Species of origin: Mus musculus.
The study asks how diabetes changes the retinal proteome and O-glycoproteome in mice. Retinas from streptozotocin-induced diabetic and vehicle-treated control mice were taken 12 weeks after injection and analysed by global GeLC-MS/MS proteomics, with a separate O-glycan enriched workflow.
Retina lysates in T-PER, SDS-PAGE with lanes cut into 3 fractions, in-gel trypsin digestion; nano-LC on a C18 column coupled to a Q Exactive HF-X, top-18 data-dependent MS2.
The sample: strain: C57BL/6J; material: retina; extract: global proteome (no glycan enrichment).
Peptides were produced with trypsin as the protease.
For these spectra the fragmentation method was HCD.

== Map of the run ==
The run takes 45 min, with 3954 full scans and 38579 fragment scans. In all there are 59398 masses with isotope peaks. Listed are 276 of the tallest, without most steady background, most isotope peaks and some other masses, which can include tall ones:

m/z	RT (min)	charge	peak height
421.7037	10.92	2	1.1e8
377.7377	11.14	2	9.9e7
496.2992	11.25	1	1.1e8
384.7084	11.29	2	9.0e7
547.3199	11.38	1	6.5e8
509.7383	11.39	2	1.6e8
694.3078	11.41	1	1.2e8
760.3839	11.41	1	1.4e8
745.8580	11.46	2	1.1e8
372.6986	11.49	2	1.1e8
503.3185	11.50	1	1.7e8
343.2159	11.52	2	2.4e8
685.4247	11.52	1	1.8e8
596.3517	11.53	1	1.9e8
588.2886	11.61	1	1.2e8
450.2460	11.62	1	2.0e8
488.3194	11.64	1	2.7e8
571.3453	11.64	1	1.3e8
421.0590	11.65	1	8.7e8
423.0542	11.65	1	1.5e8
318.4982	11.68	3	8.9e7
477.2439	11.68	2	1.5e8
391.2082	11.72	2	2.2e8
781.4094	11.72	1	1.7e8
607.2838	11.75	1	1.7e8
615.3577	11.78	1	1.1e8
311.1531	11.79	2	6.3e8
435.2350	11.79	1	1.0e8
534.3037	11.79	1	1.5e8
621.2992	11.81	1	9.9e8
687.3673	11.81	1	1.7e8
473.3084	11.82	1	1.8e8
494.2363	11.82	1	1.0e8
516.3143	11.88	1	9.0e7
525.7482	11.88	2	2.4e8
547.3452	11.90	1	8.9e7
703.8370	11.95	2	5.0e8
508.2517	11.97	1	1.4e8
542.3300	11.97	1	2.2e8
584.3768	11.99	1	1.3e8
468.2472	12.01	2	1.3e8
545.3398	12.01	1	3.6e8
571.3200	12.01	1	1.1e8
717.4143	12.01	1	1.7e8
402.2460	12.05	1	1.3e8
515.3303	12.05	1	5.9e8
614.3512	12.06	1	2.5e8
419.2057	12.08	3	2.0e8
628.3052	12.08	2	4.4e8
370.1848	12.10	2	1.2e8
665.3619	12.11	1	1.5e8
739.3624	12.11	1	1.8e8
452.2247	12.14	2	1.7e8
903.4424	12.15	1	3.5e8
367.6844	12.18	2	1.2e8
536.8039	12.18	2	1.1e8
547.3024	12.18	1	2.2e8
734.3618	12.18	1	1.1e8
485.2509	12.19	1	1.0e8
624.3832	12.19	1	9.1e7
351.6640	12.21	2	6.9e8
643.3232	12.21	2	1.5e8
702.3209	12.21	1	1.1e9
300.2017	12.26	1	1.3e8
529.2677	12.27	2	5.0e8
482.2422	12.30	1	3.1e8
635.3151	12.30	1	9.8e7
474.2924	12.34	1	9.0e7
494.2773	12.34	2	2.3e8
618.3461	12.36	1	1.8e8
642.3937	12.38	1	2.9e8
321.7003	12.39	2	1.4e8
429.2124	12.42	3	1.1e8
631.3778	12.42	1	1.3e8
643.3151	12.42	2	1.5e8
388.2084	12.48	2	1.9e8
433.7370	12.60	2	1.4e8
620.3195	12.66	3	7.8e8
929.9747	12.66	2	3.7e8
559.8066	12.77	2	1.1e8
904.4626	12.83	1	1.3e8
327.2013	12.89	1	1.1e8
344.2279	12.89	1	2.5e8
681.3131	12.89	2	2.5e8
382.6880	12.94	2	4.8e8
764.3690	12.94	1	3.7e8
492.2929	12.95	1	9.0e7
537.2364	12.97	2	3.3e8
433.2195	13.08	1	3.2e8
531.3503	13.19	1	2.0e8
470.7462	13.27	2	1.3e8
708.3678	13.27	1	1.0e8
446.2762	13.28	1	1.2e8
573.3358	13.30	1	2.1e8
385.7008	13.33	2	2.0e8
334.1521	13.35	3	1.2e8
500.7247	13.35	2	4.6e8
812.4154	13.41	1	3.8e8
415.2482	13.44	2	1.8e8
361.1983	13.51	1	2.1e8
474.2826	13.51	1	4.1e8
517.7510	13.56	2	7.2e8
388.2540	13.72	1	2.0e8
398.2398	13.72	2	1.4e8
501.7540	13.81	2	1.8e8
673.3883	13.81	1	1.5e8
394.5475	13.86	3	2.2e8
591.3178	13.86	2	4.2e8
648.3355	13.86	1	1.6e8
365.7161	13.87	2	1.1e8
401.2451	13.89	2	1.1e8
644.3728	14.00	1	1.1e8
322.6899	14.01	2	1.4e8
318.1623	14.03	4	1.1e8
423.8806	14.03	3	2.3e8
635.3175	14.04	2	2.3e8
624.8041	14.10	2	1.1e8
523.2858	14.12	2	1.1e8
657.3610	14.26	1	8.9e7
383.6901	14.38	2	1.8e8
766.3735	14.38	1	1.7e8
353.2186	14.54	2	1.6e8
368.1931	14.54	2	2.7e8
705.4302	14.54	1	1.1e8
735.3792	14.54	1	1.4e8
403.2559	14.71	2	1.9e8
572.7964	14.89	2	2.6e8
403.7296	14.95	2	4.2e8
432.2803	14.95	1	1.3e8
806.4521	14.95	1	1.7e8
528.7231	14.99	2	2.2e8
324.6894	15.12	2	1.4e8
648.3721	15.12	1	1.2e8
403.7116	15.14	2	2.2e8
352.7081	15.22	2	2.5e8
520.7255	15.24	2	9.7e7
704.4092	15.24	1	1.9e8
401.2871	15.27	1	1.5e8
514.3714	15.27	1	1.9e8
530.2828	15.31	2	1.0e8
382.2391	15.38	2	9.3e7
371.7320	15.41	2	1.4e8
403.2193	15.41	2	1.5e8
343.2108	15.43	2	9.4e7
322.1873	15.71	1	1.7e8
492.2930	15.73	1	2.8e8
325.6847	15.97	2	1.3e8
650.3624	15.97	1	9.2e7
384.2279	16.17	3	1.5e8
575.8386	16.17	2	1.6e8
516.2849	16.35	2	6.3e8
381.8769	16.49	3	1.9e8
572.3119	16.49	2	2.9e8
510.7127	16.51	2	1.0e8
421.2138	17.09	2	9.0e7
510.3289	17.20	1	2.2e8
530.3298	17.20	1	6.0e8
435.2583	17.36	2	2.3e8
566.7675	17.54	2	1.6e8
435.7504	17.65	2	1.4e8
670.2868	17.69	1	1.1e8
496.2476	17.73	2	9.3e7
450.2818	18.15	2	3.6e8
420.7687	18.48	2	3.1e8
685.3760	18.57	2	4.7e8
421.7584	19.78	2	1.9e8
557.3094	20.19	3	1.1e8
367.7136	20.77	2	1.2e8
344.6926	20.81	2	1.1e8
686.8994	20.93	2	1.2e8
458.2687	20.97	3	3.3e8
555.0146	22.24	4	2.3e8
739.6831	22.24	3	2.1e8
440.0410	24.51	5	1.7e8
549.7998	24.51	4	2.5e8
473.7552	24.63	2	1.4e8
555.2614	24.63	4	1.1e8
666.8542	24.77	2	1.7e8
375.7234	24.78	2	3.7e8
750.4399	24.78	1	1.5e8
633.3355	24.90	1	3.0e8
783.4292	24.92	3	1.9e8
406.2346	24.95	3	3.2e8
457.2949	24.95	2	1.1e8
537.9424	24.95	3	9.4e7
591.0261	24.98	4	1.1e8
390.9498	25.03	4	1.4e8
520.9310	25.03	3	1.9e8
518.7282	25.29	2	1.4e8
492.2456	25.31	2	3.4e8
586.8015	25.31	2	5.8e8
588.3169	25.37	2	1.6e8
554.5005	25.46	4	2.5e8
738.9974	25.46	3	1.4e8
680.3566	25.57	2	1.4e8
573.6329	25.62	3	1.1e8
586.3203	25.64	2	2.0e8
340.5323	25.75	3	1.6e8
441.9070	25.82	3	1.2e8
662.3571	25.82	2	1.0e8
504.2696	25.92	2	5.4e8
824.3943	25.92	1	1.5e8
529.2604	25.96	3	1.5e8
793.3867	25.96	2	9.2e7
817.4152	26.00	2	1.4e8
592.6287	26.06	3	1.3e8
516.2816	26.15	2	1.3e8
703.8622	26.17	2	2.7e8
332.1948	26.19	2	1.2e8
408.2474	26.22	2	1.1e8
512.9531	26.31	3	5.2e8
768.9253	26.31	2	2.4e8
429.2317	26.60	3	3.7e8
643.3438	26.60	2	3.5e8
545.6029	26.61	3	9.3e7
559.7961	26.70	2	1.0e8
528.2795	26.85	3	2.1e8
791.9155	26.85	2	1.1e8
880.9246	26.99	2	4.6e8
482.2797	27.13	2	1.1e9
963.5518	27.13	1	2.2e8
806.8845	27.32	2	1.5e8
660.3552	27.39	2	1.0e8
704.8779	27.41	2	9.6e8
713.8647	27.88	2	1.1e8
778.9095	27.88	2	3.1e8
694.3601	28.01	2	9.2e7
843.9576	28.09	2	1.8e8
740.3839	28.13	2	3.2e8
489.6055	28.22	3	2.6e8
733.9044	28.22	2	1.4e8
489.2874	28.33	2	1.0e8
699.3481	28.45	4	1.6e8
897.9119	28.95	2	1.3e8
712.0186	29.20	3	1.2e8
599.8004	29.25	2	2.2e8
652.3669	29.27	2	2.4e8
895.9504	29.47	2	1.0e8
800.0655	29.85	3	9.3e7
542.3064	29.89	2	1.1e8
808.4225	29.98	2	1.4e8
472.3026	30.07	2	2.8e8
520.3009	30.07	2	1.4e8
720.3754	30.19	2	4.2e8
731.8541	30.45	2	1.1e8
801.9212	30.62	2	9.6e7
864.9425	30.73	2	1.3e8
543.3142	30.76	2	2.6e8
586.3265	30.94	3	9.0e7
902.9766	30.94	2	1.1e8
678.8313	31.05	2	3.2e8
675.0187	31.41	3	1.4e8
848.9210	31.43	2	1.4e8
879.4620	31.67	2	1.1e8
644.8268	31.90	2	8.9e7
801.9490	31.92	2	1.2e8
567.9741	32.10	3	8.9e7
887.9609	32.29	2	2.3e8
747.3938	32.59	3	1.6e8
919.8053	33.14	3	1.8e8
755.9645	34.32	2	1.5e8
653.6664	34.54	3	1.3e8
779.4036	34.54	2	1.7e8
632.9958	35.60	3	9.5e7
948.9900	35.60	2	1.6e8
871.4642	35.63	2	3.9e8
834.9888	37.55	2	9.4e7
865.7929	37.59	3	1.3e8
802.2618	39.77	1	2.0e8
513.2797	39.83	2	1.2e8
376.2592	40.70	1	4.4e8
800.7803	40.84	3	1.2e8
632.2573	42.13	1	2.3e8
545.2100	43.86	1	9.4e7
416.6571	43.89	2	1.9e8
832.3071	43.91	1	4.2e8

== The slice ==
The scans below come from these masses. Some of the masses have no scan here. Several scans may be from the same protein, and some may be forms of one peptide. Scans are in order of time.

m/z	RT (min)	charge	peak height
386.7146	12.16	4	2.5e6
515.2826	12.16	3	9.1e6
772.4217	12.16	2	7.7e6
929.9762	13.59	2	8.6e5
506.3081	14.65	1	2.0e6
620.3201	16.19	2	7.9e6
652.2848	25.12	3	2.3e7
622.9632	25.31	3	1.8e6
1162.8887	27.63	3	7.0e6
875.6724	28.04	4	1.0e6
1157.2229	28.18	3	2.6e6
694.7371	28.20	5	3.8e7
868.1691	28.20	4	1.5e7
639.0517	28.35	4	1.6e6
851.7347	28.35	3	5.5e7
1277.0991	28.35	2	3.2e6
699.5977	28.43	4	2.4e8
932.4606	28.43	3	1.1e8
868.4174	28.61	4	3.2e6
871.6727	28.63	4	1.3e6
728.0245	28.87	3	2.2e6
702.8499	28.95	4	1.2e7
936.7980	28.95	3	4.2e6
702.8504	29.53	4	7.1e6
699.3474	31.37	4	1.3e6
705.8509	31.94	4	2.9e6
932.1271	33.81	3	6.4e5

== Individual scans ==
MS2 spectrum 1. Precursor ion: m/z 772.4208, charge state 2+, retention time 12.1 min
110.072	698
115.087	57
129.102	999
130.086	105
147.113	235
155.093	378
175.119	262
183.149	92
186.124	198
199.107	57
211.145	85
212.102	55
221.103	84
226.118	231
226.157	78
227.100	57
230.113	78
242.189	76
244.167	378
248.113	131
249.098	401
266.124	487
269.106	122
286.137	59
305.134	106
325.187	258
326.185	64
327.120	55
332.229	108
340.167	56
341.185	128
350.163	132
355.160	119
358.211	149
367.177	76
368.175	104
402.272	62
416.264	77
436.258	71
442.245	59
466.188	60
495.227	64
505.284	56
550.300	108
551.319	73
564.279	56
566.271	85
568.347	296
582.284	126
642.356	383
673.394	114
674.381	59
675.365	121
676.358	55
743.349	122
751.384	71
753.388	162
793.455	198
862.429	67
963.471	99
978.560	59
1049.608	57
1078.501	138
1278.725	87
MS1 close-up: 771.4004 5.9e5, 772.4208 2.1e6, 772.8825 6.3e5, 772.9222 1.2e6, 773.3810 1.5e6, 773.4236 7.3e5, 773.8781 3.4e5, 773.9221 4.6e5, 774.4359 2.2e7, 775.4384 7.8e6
Interpreted peaks: 110.072: imm H; 129.102: y1-H2O; 130.086: y1-NH3; 147.113: y1; 226.157: y2-H2O; 244.167: y2; 248.113: b2-H2O; 249.098: b2-NH3; 266.124: b2; 325.187: internal PLN; 341.185: y3-NH3; 358.211: y3; 367.177: b3; 436.258: internal PQPL; 495.227: b4; 550.300: internal PQPLN; 551.319: y5-NH3; 566.271: b5; 568.347: y5; 751.384: b7; 793.455: y7; 978.560: y9; 1049.608: y10; 1278.725: y12
Match: HQTQAGKPQPLNPK [high]
Source protein: Beta-crystallin B2 (Crybb2, P62696)

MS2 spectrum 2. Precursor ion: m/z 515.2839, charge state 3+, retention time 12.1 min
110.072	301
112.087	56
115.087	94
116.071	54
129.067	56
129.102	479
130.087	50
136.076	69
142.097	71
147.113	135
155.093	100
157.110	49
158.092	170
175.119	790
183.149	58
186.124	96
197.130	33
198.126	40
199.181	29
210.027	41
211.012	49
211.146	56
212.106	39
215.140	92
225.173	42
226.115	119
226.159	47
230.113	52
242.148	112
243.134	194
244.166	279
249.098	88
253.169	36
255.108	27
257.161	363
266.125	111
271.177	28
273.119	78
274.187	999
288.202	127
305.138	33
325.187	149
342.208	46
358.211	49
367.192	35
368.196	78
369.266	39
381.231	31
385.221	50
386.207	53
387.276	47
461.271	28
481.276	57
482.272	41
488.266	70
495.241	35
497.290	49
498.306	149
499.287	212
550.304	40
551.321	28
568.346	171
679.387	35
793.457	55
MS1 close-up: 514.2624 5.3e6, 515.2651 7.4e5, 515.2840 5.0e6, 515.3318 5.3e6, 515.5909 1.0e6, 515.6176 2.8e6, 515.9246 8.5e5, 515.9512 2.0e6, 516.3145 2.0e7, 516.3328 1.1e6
Same neutral mass as scan 1, in a different charge state and at about the same time. Shared peaks include scan 1's b2, y1, y2, y3, y5 and y7.
Interpreted peaks: 110.072: imm H; 129.102: y1-H2O; 130.087: y1-NH3; 147.113: y1; 244.166: y2; 249.098: b2-NH3; 257.161: internal AGK; 266.125: b2; 325.187: internal PLN; 358.211: y3; 367.192: b7-H2O(2+); 385.221: internal QAGK; 481.276: y9-NH3(2+); 551.321: y5-NH3; 568.346: y5; 793.457: y7
Match: HQTQAGKPQPLNPK [high]
Source protein: Beta-crystallin B2 (Crybb2, P62696)

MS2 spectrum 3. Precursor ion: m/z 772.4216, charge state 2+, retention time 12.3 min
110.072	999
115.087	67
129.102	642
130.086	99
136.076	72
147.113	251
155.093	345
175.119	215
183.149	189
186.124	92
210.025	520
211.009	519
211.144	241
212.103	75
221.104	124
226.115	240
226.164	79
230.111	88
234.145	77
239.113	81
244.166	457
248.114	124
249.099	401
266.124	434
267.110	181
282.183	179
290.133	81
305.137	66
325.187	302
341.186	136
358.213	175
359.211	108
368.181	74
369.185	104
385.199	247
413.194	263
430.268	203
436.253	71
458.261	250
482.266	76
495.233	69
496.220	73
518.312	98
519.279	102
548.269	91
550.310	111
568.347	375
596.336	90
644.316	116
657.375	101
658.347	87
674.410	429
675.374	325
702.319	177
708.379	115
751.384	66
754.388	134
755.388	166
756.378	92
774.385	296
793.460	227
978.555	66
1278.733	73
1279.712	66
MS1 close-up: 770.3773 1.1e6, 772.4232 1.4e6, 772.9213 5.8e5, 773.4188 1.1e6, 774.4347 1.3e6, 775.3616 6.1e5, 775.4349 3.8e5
The same neutral mass as scan 2, at another charge and at about the same time. The peaks in common include scan 2's b2, y1, y2, y3, y5 and y7.
Interpreted peaks: 110.072: imm H; 129.102: y1-H2O; 130.086: y1-NH3; 147.113: y1; 244.166: y2; 248.114: b2-H2O; 249.099: b2-NH3; 266.124: b2; 325.187: internal PLN; 341.186: y3-NH3; 358.213: y3; 436.253: internal PQPL; 495.233: b4; 568.347: y5; 751.384: b7; 793.460: y7; 1278.733: y12
Match: HQTQAGKPQPLNPK [high]
Source protein: Beta-crystallin B2 (Crybb2, P62696)

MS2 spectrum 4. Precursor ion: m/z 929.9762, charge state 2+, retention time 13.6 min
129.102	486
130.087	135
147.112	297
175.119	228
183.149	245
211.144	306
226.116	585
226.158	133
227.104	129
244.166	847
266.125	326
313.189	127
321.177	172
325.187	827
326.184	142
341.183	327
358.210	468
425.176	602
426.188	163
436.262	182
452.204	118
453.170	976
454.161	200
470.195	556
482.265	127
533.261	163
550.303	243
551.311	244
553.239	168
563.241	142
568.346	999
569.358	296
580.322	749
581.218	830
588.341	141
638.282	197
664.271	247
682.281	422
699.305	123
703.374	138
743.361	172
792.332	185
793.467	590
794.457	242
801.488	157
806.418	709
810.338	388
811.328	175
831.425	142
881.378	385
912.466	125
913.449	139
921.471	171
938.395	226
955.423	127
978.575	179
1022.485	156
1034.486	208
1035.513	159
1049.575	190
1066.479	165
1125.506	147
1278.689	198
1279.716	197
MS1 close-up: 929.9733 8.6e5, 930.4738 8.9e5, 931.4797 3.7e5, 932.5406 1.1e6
Compared with scan 2, this peptide measures about 315.11 Da heavier. The peaks in common include that scan's y1, y2, y3, y5 and y7.
Interpreted peaks: 129.102: y1-H2O; 130.087: y1-NH3; 147.112: y1; 226.158: y2-H2O; 244.166: y2; 325.187: internal PLN; 341.183: y3-NH3; 358.210: y3; 425.176: a4; 453.170: b4; 550.303: internal PQPLN; 551.311: y5-NH3; 568.346: y5; 664.271: b6-H2O; 682.281: b6; 792.332: b7-H2O; 793.467: y7; 810.338: b7; 881.378: b8; 921.471: p-NH3(2+); 938.395: b9; 978.575: y9; 1066.479: b10
Match: (ac)-ASDHQTQAGKPQPLNPK [high]
Source protein: Beta-crystallin B2 (Crybb2, P62696)

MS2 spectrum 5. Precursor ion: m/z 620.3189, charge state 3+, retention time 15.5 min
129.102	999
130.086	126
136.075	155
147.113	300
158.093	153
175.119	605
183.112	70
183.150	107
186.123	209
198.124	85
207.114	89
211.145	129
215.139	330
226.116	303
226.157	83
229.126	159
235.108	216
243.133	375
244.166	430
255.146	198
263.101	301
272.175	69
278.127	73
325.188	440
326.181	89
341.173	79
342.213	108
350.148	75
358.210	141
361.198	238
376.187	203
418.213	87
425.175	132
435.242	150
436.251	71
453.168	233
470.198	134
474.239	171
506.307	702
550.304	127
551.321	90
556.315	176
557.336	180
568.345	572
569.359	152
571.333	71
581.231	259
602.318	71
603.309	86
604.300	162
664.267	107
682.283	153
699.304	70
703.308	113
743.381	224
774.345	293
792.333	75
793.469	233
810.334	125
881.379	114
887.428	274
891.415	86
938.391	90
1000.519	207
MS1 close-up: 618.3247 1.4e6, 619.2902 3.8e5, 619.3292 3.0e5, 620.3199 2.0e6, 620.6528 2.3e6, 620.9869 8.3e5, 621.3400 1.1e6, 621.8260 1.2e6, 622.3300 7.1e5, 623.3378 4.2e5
The same neutral mass as scan 4, at another charge, but 2 min later. Recurring here: scan 4's b7, b8, b9, y1, y2, y3, y5 and y7.
Interpreted peaks: 129.102: y1-H2O; 130.086: y1-NH3; 147.113: y1; 244.166: y2; 325.188: internal PLN; 358.210: y3; 425.175: a4; 453.168: b4; 551.321: y5-NH3; 568.345: y5; 581.231: b5; 664.267: b6-H2O; 682.283: b6; 792.333: b7-H2O; 793.469: y7; 810.334: b7; 881.379: b8; 938.391: b9
Match: (ac)-ASDHQTQAGKPQPLNPK [high]
Source protein: Beta-crystallin B2 (Crybb2, P62696)

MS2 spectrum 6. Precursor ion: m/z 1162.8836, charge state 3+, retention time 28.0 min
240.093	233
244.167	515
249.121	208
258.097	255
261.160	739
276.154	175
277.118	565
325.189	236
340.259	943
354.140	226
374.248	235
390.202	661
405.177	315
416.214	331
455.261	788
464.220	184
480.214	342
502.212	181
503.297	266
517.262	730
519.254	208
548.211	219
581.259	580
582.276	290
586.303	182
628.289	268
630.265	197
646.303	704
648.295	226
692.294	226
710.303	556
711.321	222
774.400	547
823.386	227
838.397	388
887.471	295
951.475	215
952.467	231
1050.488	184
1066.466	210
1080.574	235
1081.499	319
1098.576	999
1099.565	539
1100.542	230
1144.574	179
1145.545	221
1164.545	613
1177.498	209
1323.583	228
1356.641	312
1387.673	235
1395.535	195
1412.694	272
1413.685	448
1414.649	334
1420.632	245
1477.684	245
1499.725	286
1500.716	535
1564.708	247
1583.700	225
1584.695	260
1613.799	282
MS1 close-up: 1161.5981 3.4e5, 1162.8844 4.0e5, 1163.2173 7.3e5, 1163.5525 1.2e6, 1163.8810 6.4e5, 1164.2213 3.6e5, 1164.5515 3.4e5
Interpreted peaks: 276.154: y2; 340.259: b3; 354.140: internal SHE; 390.202: internal IFE; 405.177: y3-H2O; 416.214: y4-CH4SO; 480.214: y4; 517.262: y5-CH4SO; 581.259: y5; 582.276: y10(2+); 646.303: y6-CH4SO; 692.294: y6-H2O; 710.303: y6; 774.400: y7-CH4SO; 838.397: y7; 951.475: y8; 1099.565: y10-CH4SO; 1145.545: y10-H2O; 1323.583: y11; 1356.641: y12-CH4SO; 1420.632: y12; 1477.684: y13; 1564.708: y14
Match: IIIFEQENFQGHSHELSGPC(cam)PN(deam)LKETGM(ox)EK [fairly high]
Source protein: Beta-crystallin B2 (Crybb2, P62696)

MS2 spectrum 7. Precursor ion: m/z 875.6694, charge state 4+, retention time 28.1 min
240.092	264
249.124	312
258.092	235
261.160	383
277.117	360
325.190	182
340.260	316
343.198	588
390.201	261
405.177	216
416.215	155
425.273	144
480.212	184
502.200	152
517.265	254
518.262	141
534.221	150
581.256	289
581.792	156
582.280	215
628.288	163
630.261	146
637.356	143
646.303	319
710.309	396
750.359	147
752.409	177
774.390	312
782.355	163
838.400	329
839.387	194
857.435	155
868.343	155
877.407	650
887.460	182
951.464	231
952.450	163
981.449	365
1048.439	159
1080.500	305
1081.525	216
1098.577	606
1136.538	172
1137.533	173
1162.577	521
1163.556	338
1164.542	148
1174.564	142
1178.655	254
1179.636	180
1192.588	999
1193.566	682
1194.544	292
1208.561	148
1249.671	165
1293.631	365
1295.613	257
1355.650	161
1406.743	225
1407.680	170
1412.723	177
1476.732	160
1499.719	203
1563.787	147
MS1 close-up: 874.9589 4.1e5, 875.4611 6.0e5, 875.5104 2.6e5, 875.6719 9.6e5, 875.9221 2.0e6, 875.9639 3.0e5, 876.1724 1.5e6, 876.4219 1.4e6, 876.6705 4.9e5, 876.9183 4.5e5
Interpreted peaks: 340.260: b3; 405.177: y3-H2O; 416.215: y4-CH4SO; 480.212: y4; 517.265: y5-CH4SO; 581.256: y5; 581.792: y10(2+); 646.303: y6-CH4SO; 710.309: y6; 750.359: y14-CH4SO(2+); 782.355: y14(2+); 838.400: y7; 951.464: y8; 1098.577: y10-CH4SO; 1162.577: y10; 1499.719: y14-CH4SO
Match: IIIFEQENFQGHSHE(me)LSGPC(cam)PNLKETGM(ox)EK [very low]; IIIFE(me)QENFQGHSHELSGPC(cam)PNLKETGM(ox)EK [very low]; IIIFEQE(me)NFQGHSHELSGPC(cam)PNLKETGM(ox)EK [very low]
Source protein: Beta-crystallin B2 (Crybb2, P62696), if the peptide is right

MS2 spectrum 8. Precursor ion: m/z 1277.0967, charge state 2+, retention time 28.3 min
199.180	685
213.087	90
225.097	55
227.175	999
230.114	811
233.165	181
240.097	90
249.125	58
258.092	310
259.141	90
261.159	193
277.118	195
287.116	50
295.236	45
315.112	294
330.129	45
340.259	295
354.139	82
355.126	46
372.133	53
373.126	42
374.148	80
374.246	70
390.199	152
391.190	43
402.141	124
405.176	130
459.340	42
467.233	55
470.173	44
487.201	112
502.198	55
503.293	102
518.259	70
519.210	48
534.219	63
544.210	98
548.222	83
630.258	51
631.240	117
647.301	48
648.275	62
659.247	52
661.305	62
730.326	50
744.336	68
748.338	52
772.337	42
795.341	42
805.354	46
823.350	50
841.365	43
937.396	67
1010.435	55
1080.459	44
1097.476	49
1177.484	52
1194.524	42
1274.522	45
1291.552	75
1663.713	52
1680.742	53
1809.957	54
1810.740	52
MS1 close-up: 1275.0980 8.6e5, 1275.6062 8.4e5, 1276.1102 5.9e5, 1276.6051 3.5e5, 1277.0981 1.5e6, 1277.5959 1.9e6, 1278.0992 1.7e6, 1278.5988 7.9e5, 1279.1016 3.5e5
Interpreted peaks: 199.180: a2; 213.087: y2-NH3; 225.097: internal HS; 227.175: b2; 230.114: y2; 233.165: internal IF-CO; 249.125: internal FE-CO; 258.092: internal PC(cam); 261.159: internal IF; 277.118: internal FE; 315.112: internal GPC(cam); 340.259: b3; 354.139: internal SHE; 372.133: y3-H2O; 374.246: internal IIF; 390.199: internal IFE; 402.141: internal SGPC(cam); 405.176: internal FEQ; 470.173: y4-NH3; 487.201: y4; 518.259: internal IFEQ; 534.219: internal FEQE; 744.336: y7; 1010.435: y9; 1097.476: y10; 1274.522: y12-NH3; 1291.552: y12; 1663.713: y15-NH3
Match: IIIFEQENFQGHSHELSGPC(cam)PN [high]
Source protein: Beta-crystallin B2 (Crybb2, P62696)

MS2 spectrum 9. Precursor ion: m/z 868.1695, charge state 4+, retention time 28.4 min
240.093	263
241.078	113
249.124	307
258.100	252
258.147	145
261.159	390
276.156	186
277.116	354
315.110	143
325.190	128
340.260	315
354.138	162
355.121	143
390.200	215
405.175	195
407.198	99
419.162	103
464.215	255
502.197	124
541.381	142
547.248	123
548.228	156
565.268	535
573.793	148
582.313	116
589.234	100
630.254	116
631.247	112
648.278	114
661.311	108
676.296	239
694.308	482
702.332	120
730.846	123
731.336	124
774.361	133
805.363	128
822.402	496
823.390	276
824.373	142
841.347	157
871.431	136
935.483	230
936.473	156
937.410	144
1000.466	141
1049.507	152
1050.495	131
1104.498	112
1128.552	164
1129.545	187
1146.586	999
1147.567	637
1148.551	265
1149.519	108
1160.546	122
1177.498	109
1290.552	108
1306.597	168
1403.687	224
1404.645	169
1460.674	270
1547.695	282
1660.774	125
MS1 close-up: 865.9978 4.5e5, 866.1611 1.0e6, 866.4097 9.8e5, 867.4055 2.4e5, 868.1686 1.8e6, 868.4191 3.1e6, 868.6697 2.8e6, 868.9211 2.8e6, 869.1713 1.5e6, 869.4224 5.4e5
Relative to scan 8, the neutral mass is about 916.47 Da heavier. Recurring here: scan 8's b3. Shifted by that mass: scan 8's y2 to 1146.586 (y10 here), y4 to 1403.687 (y12 here), y7 to 1660.774 (y15 here).
Interpreted peaks: 249.124: internal FE-CO; 258.147: y2-H2O; 261.159: internal IF; 276.156: y2; 277.116: internal FE; 315.110: internal GPC(cam); 340.260: b3; 354.138: internal SHE; 390.200: internal IFE; 405.175: internal FEQ; 407.198: y3; 464.215: y4; 547.248: y5-H2O; 548.228: y5-NH3; 565.268: y5; 573.793: y10(2+); 676.296: y6-H2O; 694.308: y6; 702.332: y12(2+); 730.846: y13(2+); 774.361: y14(2+); 805.363: y7-NH3; 822.402: y7; 935.483: y8; 1104.498: y20(2+); 1128.552: y10-H2O; 1129.545: y10-NH3; 1146.586: y10; 1306.597: y11; 1403.687: y12; 1460.674: y13; 1547.695: y14; 1660.774: y15
Match: IIIFEQENFQGHSHELSGPC(cam)PNLKETGMEK [high]
Source protein: Beta-crystallin B2 (Crybb2, P62696)

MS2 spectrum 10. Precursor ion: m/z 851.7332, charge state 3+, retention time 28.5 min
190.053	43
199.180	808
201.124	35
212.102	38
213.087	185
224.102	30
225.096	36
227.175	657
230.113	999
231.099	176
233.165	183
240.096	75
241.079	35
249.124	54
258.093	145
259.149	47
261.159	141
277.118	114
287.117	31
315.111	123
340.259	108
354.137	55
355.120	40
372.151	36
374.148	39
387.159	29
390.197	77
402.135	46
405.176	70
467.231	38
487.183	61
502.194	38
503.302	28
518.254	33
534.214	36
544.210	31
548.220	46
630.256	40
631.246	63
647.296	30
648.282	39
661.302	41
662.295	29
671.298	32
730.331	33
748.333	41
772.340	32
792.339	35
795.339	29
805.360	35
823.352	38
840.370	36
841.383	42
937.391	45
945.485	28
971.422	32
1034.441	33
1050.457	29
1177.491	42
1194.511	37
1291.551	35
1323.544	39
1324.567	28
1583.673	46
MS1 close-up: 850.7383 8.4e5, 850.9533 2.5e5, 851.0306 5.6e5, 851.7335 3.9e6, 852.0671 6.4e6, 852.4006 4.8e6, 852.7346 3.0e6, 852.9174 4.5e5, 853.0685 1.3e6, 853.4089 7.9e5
The same neutral mass as scan 8, in a different charge state and at about the same time. Recurring here: scan 8's b2, b3, y2 and y12.
Interpreted peaks: 199.180: a2; 201.124: internal LS; 212.102: y2-H2O; 213.087: y2-NH3; 225.096: internal HS; 227.175: b2; 230.113: y2; 233.165: internal IF-CO; 249.124: internal FE-CO; 261.159: internal IF; 277.118: internal FE; 315.111: internal GPC(cam); 340.259: b3; 372.151: internal QEN; 405.176: internal FEQ; 544.210: y5; 631.246: y6; 1291.551: y12
Match: IIIFEQENFQGHSHELSGPC(cam)PN [fairly high]
Source protein: Beta-crystallin B2 (Crybb2, P62696)

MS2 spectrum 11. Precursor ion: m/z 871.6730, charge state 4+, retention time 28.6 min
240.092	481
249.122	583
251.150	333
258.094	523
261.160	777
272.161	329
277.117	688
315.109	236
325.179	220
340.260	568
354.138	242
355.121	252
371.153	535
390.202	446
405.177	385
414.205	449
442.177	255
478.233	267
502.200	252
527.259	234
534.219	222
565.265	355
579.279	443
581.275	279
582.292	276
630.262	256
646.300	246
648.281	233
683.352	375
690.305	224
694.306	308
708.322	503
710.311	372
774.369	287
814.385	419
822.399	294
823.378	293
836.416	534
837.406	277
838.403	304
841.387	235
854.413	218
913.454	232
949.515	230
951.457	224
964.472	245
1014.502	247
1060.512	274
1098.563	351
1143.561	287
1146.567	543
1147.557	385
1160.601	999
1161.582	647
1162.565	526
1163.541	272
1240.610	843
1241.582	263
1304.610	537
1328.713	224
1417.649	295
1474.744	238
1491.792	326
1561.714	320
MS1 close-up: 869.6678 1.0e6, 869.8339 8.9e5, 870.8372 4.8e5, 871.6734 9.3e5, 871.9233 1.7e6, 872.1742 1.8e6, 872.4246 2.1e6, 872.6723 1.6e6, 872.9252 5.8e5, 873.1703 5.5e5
Interpreted peaks: 272.161: y2-H2O; 315.109: internal GPC(cam); 340.260: b3; 354.138: internal SHE; 390.202: internal IFE; 405.177: internal FEQ; 478.233: y4; 534.219: internal FEQE; 579.279: y5; 690.305: y6-H2O; 708.322: y6; 836.416: y7; 949.515: y8; 1143.561: y10-NH3; 1160.601: y10; 1561.714: y14
Match: IIIFEQENFQGHSHELSGPC(cam)PNLKETGME(me)K [low]
Source protein: Beta-crystallin B2 (Crybb2, P62696), if the peptide is right

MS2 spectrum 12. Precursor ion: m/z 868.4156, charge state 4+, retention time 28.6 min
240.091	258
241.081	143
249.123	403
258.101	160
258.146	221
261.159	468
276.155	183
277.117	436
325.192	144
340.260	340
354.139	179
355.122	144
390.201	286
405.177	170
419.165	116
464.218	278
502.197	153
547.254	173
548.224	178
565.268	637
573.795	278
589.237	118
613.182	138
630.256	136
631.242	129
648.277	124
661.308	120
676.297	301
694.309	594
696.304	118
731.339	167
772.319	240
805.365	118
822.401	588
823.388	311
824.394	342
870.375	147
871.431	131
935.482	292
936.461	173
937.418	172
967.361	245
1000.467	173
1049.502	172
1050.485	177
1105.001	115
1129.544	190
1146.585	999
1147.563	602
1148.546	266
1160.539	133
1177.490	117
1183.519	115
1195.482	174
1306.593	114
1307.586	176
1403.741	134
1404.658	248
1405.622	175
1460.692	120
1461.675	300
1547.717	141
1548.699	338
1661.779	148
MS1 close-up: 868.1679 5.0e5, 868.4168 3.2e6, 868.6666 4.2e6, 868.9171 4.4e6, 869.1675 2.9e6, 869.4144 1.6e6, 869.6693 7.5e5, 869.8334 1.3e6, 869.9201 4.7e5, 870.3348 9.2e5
Compared with scan 9, this peptide measures about 0.98 Da heavier. Shared peaks include that scan's b3, y2, y4, y5, y6, y7 and y8. Shifted by that mass, divided by the ion's charge: scan 9's y10 to 1147.563, y11 to 1307.586, y12 to 1404.658, y13 to 1461.675, y13(2+) to 731.339.
Interpreted peaks: 249.123: internal FE-CO; 258.146: y2-H2O; 261.159: internal IF; 276.155: y2; 277.117: internal FE; 340.260: b3; 354.139: internal SHE; 390.201: internal IFE; 405.177: internal FEQ; 464.218: y4; 547.254: y5-H2O; 565.268: y5; 676.297: y6-H2O; 694.309: y6; 731.339: y13(2+); 805.365: y7-NH3; 822.401: y7; 935.482: y8; 1105.001: y20(2+); 1129.544: y10-H2O; 1147.563: y10; 1160.539: y21-NH3(2+); 1307.586: y11; 1404.658: y12; 1461.675: y13; 1548.699: y14; 1661.779: y15
Match: IIIFEQENFQGHSHELSGPC(cam)PN(deam)LKETGMEK [low]
Source protein: Beta-crystallin B2 (Crybb2, P62696), if the peptide is right

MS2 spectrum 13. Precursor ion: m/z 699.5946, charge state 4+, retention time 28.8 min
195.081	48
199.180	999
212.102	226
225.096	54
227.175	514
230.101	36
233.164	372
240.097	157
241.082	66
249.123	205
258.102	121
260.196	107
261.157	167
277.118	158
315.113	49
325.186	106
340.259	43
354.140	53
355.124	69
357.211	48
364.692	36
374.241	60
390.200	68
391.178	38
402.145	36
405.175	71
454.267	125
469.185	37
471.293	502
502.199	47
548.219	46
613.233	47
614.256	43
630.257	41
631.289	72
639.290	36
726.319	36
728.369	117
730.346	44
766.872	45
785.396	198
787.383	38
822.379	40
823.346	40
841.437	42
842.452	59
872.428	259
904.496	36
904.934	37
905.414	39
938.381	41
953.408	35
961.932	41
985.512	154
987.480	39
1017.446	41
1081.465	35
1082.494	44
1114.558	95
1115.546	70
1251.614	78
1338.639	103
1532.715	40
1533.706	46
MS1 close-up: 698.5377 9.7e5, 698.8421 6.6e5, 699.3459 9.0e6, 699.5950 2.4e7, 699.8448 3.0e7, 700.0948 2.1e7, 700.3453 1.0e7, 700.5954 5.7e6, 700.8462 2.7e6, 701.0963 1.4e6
Interpreted peaks: 199.180: a2; 212.102: internal PN; 225.096: internal HS; 227.175: b2; 233.164: internal IF-CO; 249.123: internal FE-CO; 260.196: y2; 261.157: internal IF; 277.118: internal FE; 315.113: internal GPC(cam); 325.186: internal PNL; 340.259: b3; 354.140: internal SHE; 357.211: y3-NH3; 364.692: y6(2+); 374.241: y3; 390.200: internal IFE; 402.145: internal SGPC(cam); 405.175: internal FEQ; 454.267: y4-NH3; 469.185: internal PC(cam)PN; 471.293: y4; 728.369: y6; 766.872: y14(2+); 785.396: y7; 822.379: y15-NH3(2+); 872.428: y8; 985.512: y9; 1017.446: y18-NH3(2+); 1114.558: y10; 1251.614: y11; 1338.639: y12; 1532.715: y14; 1533.706: y14 isotope
Match: IIIFEQENFQGHSHELSGPC(cam)PNLK picked at isotope +1 [very low]; IIIFEQENFQ(deam)GHSHELSGPC(cam)PNLK [very low]; IIIFEQEN(deam)FQGHSHELSGPC(cam)PNLK [very low]; IIIFEQ(deam)ENFQGHSHELSGPC(cam)PNLK [very low]
Source protein: Beta-crystallin B2 (Crybb2, P62696)

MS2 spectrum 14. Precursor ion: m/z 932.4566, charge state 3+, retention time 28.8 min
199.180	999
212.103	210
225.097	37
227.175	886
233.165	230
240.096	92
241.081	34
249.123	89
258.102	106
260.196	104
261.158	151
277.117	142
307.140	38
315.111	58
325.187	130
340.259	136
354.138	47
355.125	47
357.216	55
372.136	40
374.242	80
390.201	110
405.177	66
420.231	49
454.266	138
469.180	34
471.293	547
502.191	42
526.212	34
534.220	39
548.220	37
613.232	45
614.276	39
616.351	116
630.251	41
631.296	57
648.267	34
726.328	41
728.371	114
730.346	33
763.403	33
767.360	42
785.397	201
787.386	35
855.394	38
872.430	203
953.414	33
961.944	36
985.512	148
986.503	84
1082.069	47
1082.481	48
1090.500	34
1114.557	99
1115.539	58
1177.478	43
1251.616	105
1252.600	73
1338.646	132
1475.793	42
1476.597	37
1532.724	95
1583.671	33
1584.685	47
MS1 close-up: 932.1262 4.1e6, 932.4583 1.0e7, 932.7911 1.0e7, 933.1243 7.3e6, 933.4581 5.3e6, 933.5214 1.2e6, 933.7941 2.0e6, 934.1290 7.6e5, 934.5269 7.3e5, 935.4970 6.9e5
Interpreted peaks: 199.180: a2; 212.103: internal PN; 225.097: internal HS; 227.175: b2; 233.165: internal IF-CO; 249.123: internal FE-CO; 260.196: y2; 261.158: internal IF; 277.117: internal FE; 315.111: internal GPC(cam); 325.187: internal PNL; 340.259: b3; 354.138: internal SHE; 357.216: y3-NH3; 372.136: internal C(cam)PN; 374.242: y3; 390.201: internal IFE; 405.177: internal FEQ; 454.266: y4-NH3; 471.293: y4; 534.220: internal FEQE; 728.371: y6; 785.397: y7; 855.394: y8-NH3; 872.430: y8; 961.944: y17(2+); 985.512: y9; 1090.500: y19(2+); 1114.557: y10; 1251.616: y11; 1338.646: y12; 1532.724: y14
Match: IIIFEQEN(deam)FQGHSHELSGPC(cam)PNLK [low]; IIIFEQENFQ(deam)GHSHELSGPC(cam)PNLK [very low]
Source protein: Beta-crystallin B2 (Crybb2, P62696)

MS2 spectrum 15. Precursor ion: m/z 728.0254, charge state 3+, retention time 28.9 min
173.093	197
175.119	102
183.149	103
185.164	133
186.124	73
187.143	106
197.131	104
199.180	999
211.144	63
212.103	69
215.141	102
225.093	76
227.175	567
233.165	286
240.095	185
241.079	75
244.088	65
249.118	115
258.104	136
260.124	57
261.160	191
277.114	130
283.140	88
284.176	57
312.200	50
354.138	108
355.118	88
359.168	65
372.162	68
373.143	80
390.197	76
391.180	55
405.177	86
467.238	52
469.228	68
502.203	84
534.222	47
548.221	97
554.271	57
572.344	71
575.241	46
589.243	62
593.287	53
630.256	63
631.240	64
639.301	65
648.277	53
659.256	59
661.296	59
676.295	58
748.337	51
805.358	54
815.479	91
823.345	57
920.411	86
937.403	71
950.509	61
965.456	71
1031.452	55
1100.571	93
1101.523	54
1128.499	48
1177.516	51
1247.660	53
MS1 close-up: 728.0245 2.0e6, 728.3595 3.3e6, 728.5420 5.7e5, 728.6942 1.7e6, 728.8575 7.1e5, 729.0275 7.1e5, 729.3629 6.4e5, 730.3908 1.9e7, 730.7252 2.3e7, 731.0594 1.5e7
Compared with scan 10, the neutral mass is about 371.12 Da lighter. Shared peaks include scan 10's b2. Shifted by that mass: scan 10's y5 to 173.093 (y2 here), y6 to 260.124 (y3 here), y12 to 920.411 (y9 here).
Interpreted peaks: 173.093: y2; 199.180: a2; 227.175: b2; 260.124: y3; 354.138: internal SHE; 405.177: internal FEQ; 534.222: internal FEQE; 639.301: y6; 920.411: y9; 1031.452: y10-NH3; 1177.516: y11-H2O
Match: IIIFEQENFQGHSHELSGP [medium]
Source protein: Beta-crystallin B2 (Crybb2, P62696), if the peptide is right

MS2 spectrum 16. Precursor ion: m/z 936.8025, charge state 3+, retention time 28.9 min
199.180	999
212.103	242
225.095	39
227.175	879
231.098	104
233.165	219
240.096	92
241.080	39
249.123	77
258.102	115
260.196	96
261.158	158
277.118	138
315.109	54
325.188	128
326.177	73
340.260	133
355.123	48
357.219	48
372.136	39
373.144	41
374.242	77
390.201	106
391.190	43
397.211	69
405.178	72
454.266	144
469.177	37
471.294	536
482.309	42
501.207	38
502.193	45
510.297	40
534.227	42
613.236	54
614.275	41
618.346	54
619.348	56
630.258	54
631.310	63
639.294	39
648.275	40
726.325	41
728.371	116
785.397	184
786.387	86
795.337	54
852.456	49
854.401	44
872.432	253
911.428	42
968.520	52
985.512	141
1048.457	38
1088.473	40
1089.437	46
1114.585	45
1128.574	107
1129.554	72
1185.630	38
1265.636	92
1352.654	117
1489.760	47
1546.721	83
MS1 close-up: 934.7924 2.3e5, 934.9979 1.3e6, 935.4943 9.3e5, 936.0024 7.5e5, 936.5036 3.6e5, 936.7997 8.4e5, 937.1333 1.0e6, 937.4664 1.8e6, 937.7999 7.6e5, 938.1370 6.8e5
Compared with scan 8, the neutral mass is about 255.21 Da heavier. The peaks in common include that scan's b2 and b3. Shifted by that mass: scan 8's y9 to 1265.636 (y11 here), y10 to 1352.654 (y12 here).
Interpreted peaks: 199.180: a2; 212.103: internal PN; 227.175: b2; 233.165: internal IF-CO; 249.123: internal FE-CO; 260.196: y2; 261.158: internal IF; 277.118: internal FE; 325.188: internal PNL; 340.260: b3; 357.219: y3-NH3; 372.136: internal C(cam)PN; 374.242: y3; 390.201: internal IFE; 405.178: internal FEQ; 454.266: y4-NH3; 471.294: y4; 728.371: y6; 785.397: y7; 872.432: y8; 911.428: y16(2+); 985.512: y9; 1128.574: y10; 1265.636: y11; 1352.654: y12; 1546.721: y14
Match: IIIFEQENFQGHSHE(me)LSGPC(cam)PNLK [fairly high]
Source protein: Beta-crystallin B2 (Crybb2, P62696)

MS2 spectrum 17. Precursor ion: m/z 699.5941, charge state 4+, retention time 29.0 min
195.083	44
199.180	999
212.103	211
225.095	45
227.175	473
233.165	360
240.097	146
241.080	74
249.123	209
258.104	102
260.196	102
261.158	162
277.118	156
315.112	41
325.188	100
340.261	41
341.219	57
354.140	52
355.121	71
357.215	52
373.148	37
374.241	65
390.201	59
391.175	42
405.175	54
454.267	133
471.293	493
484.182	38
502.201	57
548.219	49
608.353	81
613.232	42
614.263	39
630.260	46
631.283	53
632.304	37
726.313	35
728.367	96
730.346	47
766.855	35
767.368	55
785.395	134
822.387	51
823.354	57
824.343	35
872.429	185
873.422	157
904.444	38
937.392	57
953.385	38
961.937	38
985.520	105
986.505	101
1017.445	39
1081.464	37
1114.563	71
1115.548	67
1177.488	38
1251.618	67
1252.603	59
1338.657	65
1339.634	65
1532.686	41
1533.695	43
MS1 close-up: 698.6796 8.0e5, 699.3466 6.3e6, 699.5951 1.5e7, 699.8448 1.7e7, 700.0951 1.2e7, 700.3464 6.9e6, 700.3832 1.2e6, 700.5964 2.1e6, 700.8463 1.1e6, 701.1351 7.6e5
Interpreted peaks: 199.180: a2; 212.103: internal PN; 227.175: b2; 233.165: internal IF-CO; 249.123: internal FE-CO; 260.196: y2; 261.158: internal IF; 277.118: internal FE; 315.112: internal GPC(cam); 325.188: internal PNL; 340.261: b3; 354.140: internal SHE; 357.215: y3-NH3; 374.241: y3; 390.201: internal IFE; 405.175: internal FEQ; 454.267: y4-NH3; 471.293: y4; 728.367: y6; 766.855: y14(2+); 785.395: y7; 822.387: y15-NH3(2+); 872.429: y8; 904.444: y16(2+); 961.937: y17(2+); 985.520: y9; 1017.445: y18-H2O(2+); 1114.563: y10; 1251.618: y11; 1338.657: y12
Match: IIIFEQEN(deam)FQGHSHELSGPC(cam)PNLK [low]; IIIFEQ(deam)ENFQGHSHELSGPC(cam)PNLK [very low]; IIIFEQENFQ(deam)GHSHELSGPC(cam)PNLK [very low]; IIIFEQENFQGHSHELSGPC(cam)PNLK picked at isotope +1 [very low]
Source protein: Beta-crystallin B2 (Crybb2, P62696)

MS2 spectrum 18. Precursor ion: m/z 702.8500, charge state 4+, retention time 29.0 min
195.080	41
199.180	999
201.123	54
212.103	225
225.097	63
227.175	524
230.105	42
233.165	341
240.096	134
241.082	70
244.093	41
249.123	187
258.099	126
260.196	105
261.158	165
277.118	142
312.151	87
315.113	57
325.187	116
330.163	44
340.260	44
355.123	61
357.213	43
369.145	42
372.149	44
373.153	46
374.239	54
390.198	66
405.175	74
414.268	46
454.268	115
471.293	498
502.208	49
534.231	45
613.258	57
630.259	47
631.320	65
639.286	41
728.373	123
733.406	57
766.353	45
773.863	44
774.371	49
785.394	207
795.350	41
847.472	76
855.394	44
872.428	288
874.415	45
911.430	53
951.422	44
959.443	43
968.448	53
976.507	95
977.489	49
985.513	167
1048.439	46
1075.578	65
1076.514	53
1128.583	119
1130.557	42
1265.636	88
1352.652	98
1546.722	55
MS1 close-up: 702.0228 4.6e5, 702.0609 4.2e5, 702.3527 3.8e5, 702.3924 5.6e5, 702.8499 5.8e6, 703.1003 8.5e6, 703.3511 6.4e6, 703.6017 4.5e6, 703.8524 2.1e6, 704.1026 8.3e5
The same neutral mass as scan 16, in a different charge state and at about the same time. The peaks in common include scan 16's y7, y8, y9, y10, y11, y12, y14 and y16(2+).
Interpreted peaks: 199.180: a2; 201.123: internal LS; 212.103: internal PN; 225.097: internal HS; 227.175: b2; 233.165: internal IF-CO; 244.093: internal EN; 249.123: internal FE-CO; 260.196: y2; 261.158: internal IF; 277.118: internal FE; 315.113: internal GPC(cam); 325.187: internal PNL; 340.260: b3; 357.213: y3-NH3; 372.149: internal QEN; 374.239: y3; 405.175: internal FEQ; 454.268: y4-NH3; 471.293: y4; 631.320: y5; 728.373: y6; 773.863: y14(2+); 774.371: y14(2+) isotope; 785.394: y7; 855.394: y8-NH3; 872.428: y8; 911.430: y16(2+); 959.443: y17-H2O(2+); 968.448: y17(2+); 985.513: y9; 1128.583: y10; 1265.636: y11; 1352.652: y12; 1546.722: y14
Match: IIIFEQENFQGHSHE(me)LSGPC(cam)PNLK [fairly high]
Source protein: Beta-crystallin B2 (Crybb2, P62696)

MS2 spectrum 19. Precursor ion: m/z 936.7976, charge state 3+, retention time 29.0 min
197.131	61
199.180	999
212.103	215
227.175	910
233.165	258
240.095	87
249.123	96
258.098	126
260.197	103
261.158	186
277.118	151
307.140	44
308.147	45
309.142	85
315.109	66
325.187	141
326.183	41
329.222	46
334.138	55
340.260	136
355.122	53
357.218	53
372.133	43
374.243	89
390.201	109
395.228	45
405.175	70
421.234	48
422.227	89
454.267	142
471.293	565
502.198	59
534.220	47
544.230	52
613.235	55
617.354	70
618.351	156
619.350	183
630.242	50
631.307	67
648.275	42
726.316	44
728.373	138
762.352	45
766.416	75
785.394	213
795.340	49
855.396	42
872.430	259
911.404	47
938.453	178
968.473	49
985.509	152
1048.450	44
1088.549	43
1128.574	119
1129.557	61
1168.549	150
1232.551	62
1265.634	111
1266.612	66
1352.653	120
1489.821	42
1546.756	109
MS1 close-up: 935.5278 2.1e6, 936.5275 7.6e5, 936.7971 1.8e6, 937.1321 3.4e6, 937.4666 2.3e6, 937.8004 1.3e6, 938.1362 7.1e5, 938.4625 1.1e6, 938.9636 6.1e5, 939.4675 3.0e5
The same neutral mass as scan 18, at another charge and at about the same time. Shared peaks include that scan's y6, y7, y8, y9, y10, y11, y12 and y14.
Interpreted peaks: 199.180: a2; 212.103: internal PN; 227.175: b2; 233.165: internal IF-CO; 249.123: internal FE-CO; 260.197: y2; 261.158: internal IF; 277.118: internal FE; 325.187: internal PNL; 340.260: b3; 357.218: y3-NH3; 372.133: internal C(cam)PN; 374.243: y3; 390.201: internal IFE; 405.175: internal FEQ; 454.267: y4-NH3; 471.293: y4; 534.220: internal FEQE; 728.373: y6; 785.394: y7; 855.396: y8-NH3; 872.430: y8; 968.473: y17(2+); 985.509: y9; 1128.574: y10; 1265.634: y11; 1352.653: y12; 1546.756: y14
Match: IIIFEQENFQGHSHE(me)LSGPC(cam)PNLK [fairly high]
Source protein: Beta-crystallin B2 (Crybb2, P62696)

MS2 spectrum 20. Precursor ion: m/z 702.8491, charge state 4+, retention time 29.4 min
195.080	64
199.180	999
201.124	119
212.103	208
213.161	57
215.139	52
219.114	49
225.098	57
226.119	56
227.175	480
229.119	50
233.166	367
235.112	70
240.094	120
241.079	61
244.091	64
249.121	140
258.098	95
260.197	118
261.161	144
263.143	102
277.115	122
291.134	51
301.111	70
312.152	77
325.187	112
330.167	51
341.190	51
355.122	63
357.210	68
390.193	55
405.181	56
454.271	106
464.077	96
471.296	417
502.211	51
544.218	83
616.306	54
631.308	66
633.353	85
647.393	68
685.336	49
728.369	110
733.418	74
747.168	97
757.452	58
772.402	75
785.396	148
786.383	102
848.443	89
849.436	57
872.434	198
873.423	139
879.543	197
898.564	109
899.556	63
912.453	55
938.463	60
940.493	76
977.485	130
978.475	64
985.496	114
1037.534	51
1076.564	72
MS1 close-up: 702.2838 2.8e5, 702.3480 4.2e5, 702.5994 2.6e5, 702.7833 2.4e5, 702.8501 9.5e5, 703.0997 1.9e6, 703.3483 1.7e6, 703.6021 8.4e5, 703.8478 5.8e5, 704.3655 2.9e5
Interpreted peaks: 199.180: a2; 227.175: b2; 260.197: y2; 325.187: internal PNL; 330.167: internal ELS; 357.210: y3-NH3; 454.271: y4-NH3; 471.296: y4; 728.369: y6; 785.396: y7; 872.434: y8; 912.453: b15(2+); 985.496: y9
Match: IIIFE(me)QENFQGHSHELSGPC(cam)PNLK [very low]; IIIFEQENFQGHSHE(me)LSGPC(cam)PNLK [very low]; IIIFEQE(me)NFQGHSHELSGPC(cam)PNLK [very low]
Source protein: Beta-crystallin B2 (Crybb2, P62696), if the peptide is right

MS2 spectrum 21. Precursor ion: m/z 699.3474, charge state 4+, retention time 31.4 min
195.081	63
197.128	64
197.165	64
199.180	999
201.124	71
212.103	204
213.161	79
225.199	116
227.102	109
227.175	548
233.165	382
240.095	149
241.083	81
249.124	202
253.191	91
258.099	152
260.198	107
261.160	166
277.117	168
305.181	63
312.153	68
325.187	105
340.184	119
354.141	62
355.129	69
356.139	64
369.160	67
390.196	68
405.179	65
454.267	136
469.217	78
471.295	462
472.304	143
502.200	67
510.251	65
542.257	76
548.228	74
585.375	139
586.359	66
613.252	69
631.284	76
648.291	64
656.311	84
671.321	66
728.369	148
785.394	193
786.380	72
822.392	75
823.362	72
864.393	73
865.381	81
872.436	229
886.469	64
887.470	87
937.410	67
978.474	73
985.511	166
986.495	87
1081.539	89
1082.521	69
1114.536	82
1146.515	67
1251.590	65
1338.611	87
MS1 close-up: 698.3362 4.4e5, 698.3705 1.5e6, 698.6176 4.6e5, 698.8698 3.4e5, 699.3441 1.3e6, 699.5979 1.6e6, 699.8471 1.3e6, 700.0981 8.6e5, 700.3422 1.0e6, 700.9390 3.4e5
Against scan 18, this peptide measures about 14.01 Da lighter. Recurring here: that scan's b2, y2, y4, y6, y7, y8 and y9.
Interpreted peaks: 199.180: a2; 201.124: internal LS; 212.103: internal PN; 227.175: b2; 233.165: internal IF-CO; 249.124: internal FE-CO; 260.198: y2; 261.160: internal IF; 277.117: internal FE; 325.187: internal PNL; 354.141: internal SHE; 454.267: y4-NH3; 471.295: y4; 728.369: y6; 785.394: y7; 822.392: y15-NH3(2+); 872.436: y8; 985.511: y9; 1082.521: b19(2+); 1114.536: y10; 1251.590: y11
Match: IIIFEQENFQGHSHELSGPC(cam)PNLK [fairly high]
Source protein: Beta-crystallin B2 (Crybb2, P62696)

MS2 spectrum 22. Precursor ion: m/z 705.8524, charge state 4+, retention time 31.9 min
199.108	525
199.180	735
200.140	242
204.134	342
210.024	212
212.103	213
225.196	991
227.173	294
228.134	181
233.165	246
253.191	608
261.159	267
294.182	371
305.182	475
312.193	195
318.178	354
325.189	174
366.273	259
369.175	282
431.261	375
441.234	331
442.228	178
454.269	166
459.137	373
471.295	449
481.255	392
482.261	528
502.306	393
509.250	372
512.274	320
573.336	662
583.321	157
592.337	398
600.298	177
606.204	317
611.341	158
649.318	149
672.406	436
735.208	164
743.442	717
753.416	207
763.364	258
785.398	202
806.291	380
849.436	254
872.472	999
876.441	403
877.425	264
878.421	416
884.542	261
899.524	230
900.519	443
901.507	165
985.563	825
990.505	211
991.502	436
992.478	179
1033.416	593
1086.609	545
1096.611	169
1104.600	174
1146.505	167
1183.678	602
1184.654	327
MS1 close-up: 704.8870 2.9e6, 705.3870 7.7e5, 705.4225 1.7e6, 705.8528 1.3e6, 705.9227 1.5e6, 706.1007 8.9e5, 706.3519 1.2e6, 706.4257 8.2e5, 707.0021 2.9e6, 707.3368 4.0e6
Interpreted peaks: 225.196: a2; 253.191: b2; 366.273: b3; 454.269: y4-NH3; 471.295: y4; 753.416: b6-NH3; 785.398: y7
Match: (+26)-IIIFEQENFQGHSHELSGPC(cam)PNLK [very low]
Source protein: Beta-crystallin B2 (Crybb2, P62696), if the peptide is right

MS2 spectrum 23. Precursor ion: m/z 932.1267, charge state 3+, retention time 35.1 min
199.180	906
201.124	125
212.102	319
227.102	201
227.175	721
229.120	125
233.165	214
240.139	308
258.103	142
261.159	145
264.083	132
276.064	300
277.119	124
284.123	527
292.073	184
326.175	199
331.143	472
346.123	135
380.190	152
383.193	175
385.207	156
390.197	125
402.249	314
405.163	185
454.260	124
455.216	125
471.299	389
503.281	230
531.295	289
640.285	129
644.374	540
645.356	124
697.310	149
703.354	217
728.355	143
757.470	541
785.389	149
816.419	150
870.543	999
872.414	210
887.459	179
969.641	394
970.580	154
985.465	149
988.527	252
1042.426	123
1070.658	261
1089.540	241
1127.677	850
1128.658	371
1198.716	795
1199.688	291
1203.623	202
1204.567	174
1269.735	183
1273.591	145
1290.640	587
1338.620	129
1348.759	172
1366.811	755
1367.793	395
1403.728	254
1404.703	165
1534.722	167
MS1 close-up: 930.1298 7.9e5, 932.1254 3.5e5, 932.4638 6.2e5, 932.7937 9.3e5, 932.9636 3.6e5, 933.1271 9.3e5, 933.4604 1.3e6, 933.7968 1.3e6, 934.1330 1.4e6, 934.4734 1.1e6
Same neutral mass as scan 21, in a different charge state, but 4 min later. Recurring here: that scan's b2, y4 and y7.
Interpreted peaks: 199.180: a2; 227.175: b2; 454.260: y4-NH3; 471.299: y4; 785.389: y7; 872.414: y8
Match: IIIFEQENFQGHSHELSGPC(cam)PNLK [low]
Source protein: Beta-crystallin B2 (Crybb2, P62696), if the peptide is right

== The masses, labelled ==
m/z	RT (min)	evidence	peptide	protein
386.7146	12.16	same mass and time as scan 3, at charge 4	HQTQAGKPQPLNPK	Crybb2
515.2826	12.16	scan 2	HQTQAGKPQPLNPK	Crybb2
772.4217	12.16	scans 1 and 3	HQTQAGKPQPLNPK	Crybb2
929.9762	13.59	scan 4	(ac)-ASDHQTQAGKPQPLNPK	Crybb2
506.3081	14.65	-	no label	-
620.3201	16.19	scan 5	(ac)-ASDHQTQAGKPQPLNPK	Crybb2
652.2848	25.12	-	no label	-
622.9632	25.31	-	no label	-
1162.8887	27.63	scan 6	IIIFEQENFQGHSHELSGPC(cam)PN(deam)LKETGM(ox)EK	Crybb2
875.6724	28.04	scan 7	IIIFEQENFQGHSHE(me)LSGPC(cam)PNLKETGM(ox)EK (only a guess)	Crybb2, if the peptide is right
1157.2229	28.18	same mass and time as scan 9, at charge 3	IIIFEQENFQGHSHELSGPC(cam)PNLKETGMEK	Crybb2
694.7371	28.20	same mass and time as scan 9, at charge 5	IIIFEQENFQGHSHELSGPC(cam)PNLKETGMEK	Crybb2
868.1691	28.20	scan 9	IIIFEQENFQGHSHELSGPC(cam)PNLKETGMEK	Crybb2
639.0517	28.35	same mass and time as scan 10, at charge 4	IIIFEQENFQGHSHELSGPC(cam)PN	Crybb2
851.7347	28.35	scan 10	IIIFEQENFQGHSHELSGPC(cam)PN	Crybb2
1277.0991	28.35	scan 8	IIIFEQENFQGHSHELSGPC(cam)PN	Crybb2
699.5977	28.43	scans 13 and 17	IIIFEQEN(deam)FQGHSHELSGPC(cam)PNLK (modification uncertain)	Crybb2
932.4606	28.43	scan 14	IIIFEQEN(deam)FQGHSHELSGPC(cam)PNLK (site uncertain)	Crybb2
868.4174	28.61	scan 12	IIIFEQENFQGHSHELSGPC(cam)PN(deam)LKETGMEK (uncertain)	Crybb2, if the peptide is right
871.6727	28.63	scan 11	IIIFEQENFQGHSHELSGPC(cam)PNLKETGME(me)K (only a guess)	Crybb2, if the peptide is right
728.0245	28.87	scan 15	IIIFEQENFQGHSHELSGP (uncertain)	Crybb2, if the peptide is right
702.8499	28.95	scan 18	IIIFEQENFQGHSHE(me)LSGPC(cam)PNLK	Crybb2
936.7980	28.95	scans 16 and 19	IIIFEQENFQGHSHE(me)LSGPC(cam)PNLK	Crybb2
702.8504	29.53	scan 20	IIIFE(me)QENFQGHSHELSGPC(cam)PNLK (only a guess)	Crybb2, if the peptide is right
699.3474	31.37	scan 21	IIIFEQENFQGHSHELSGPC(cam)PNLK	Crybb2
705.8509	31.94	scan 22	(+26)-IIIFEQENFQGHSHELSGPC(cam)PNLK (only a guess)	Crybb2, if the peptide is right
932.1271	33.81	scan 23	IIIFEQENFQGHSHELSGPC(cam)PNLK (uncertain)	Crybb2, if the peptide is right

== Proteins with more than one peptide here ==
- Scans 1, 2, 3, 4, 5, 6, 8, 9, 10, 13, 14, 16, 17, 18, 19 and 21: 5 peptides of Beta-crystallin B2 (Crybb2, P62696). These scans cover residues 2-48 of its 205 residues. Scans 7, 11, 12, 15, 20, 22 and 23 may belong here too.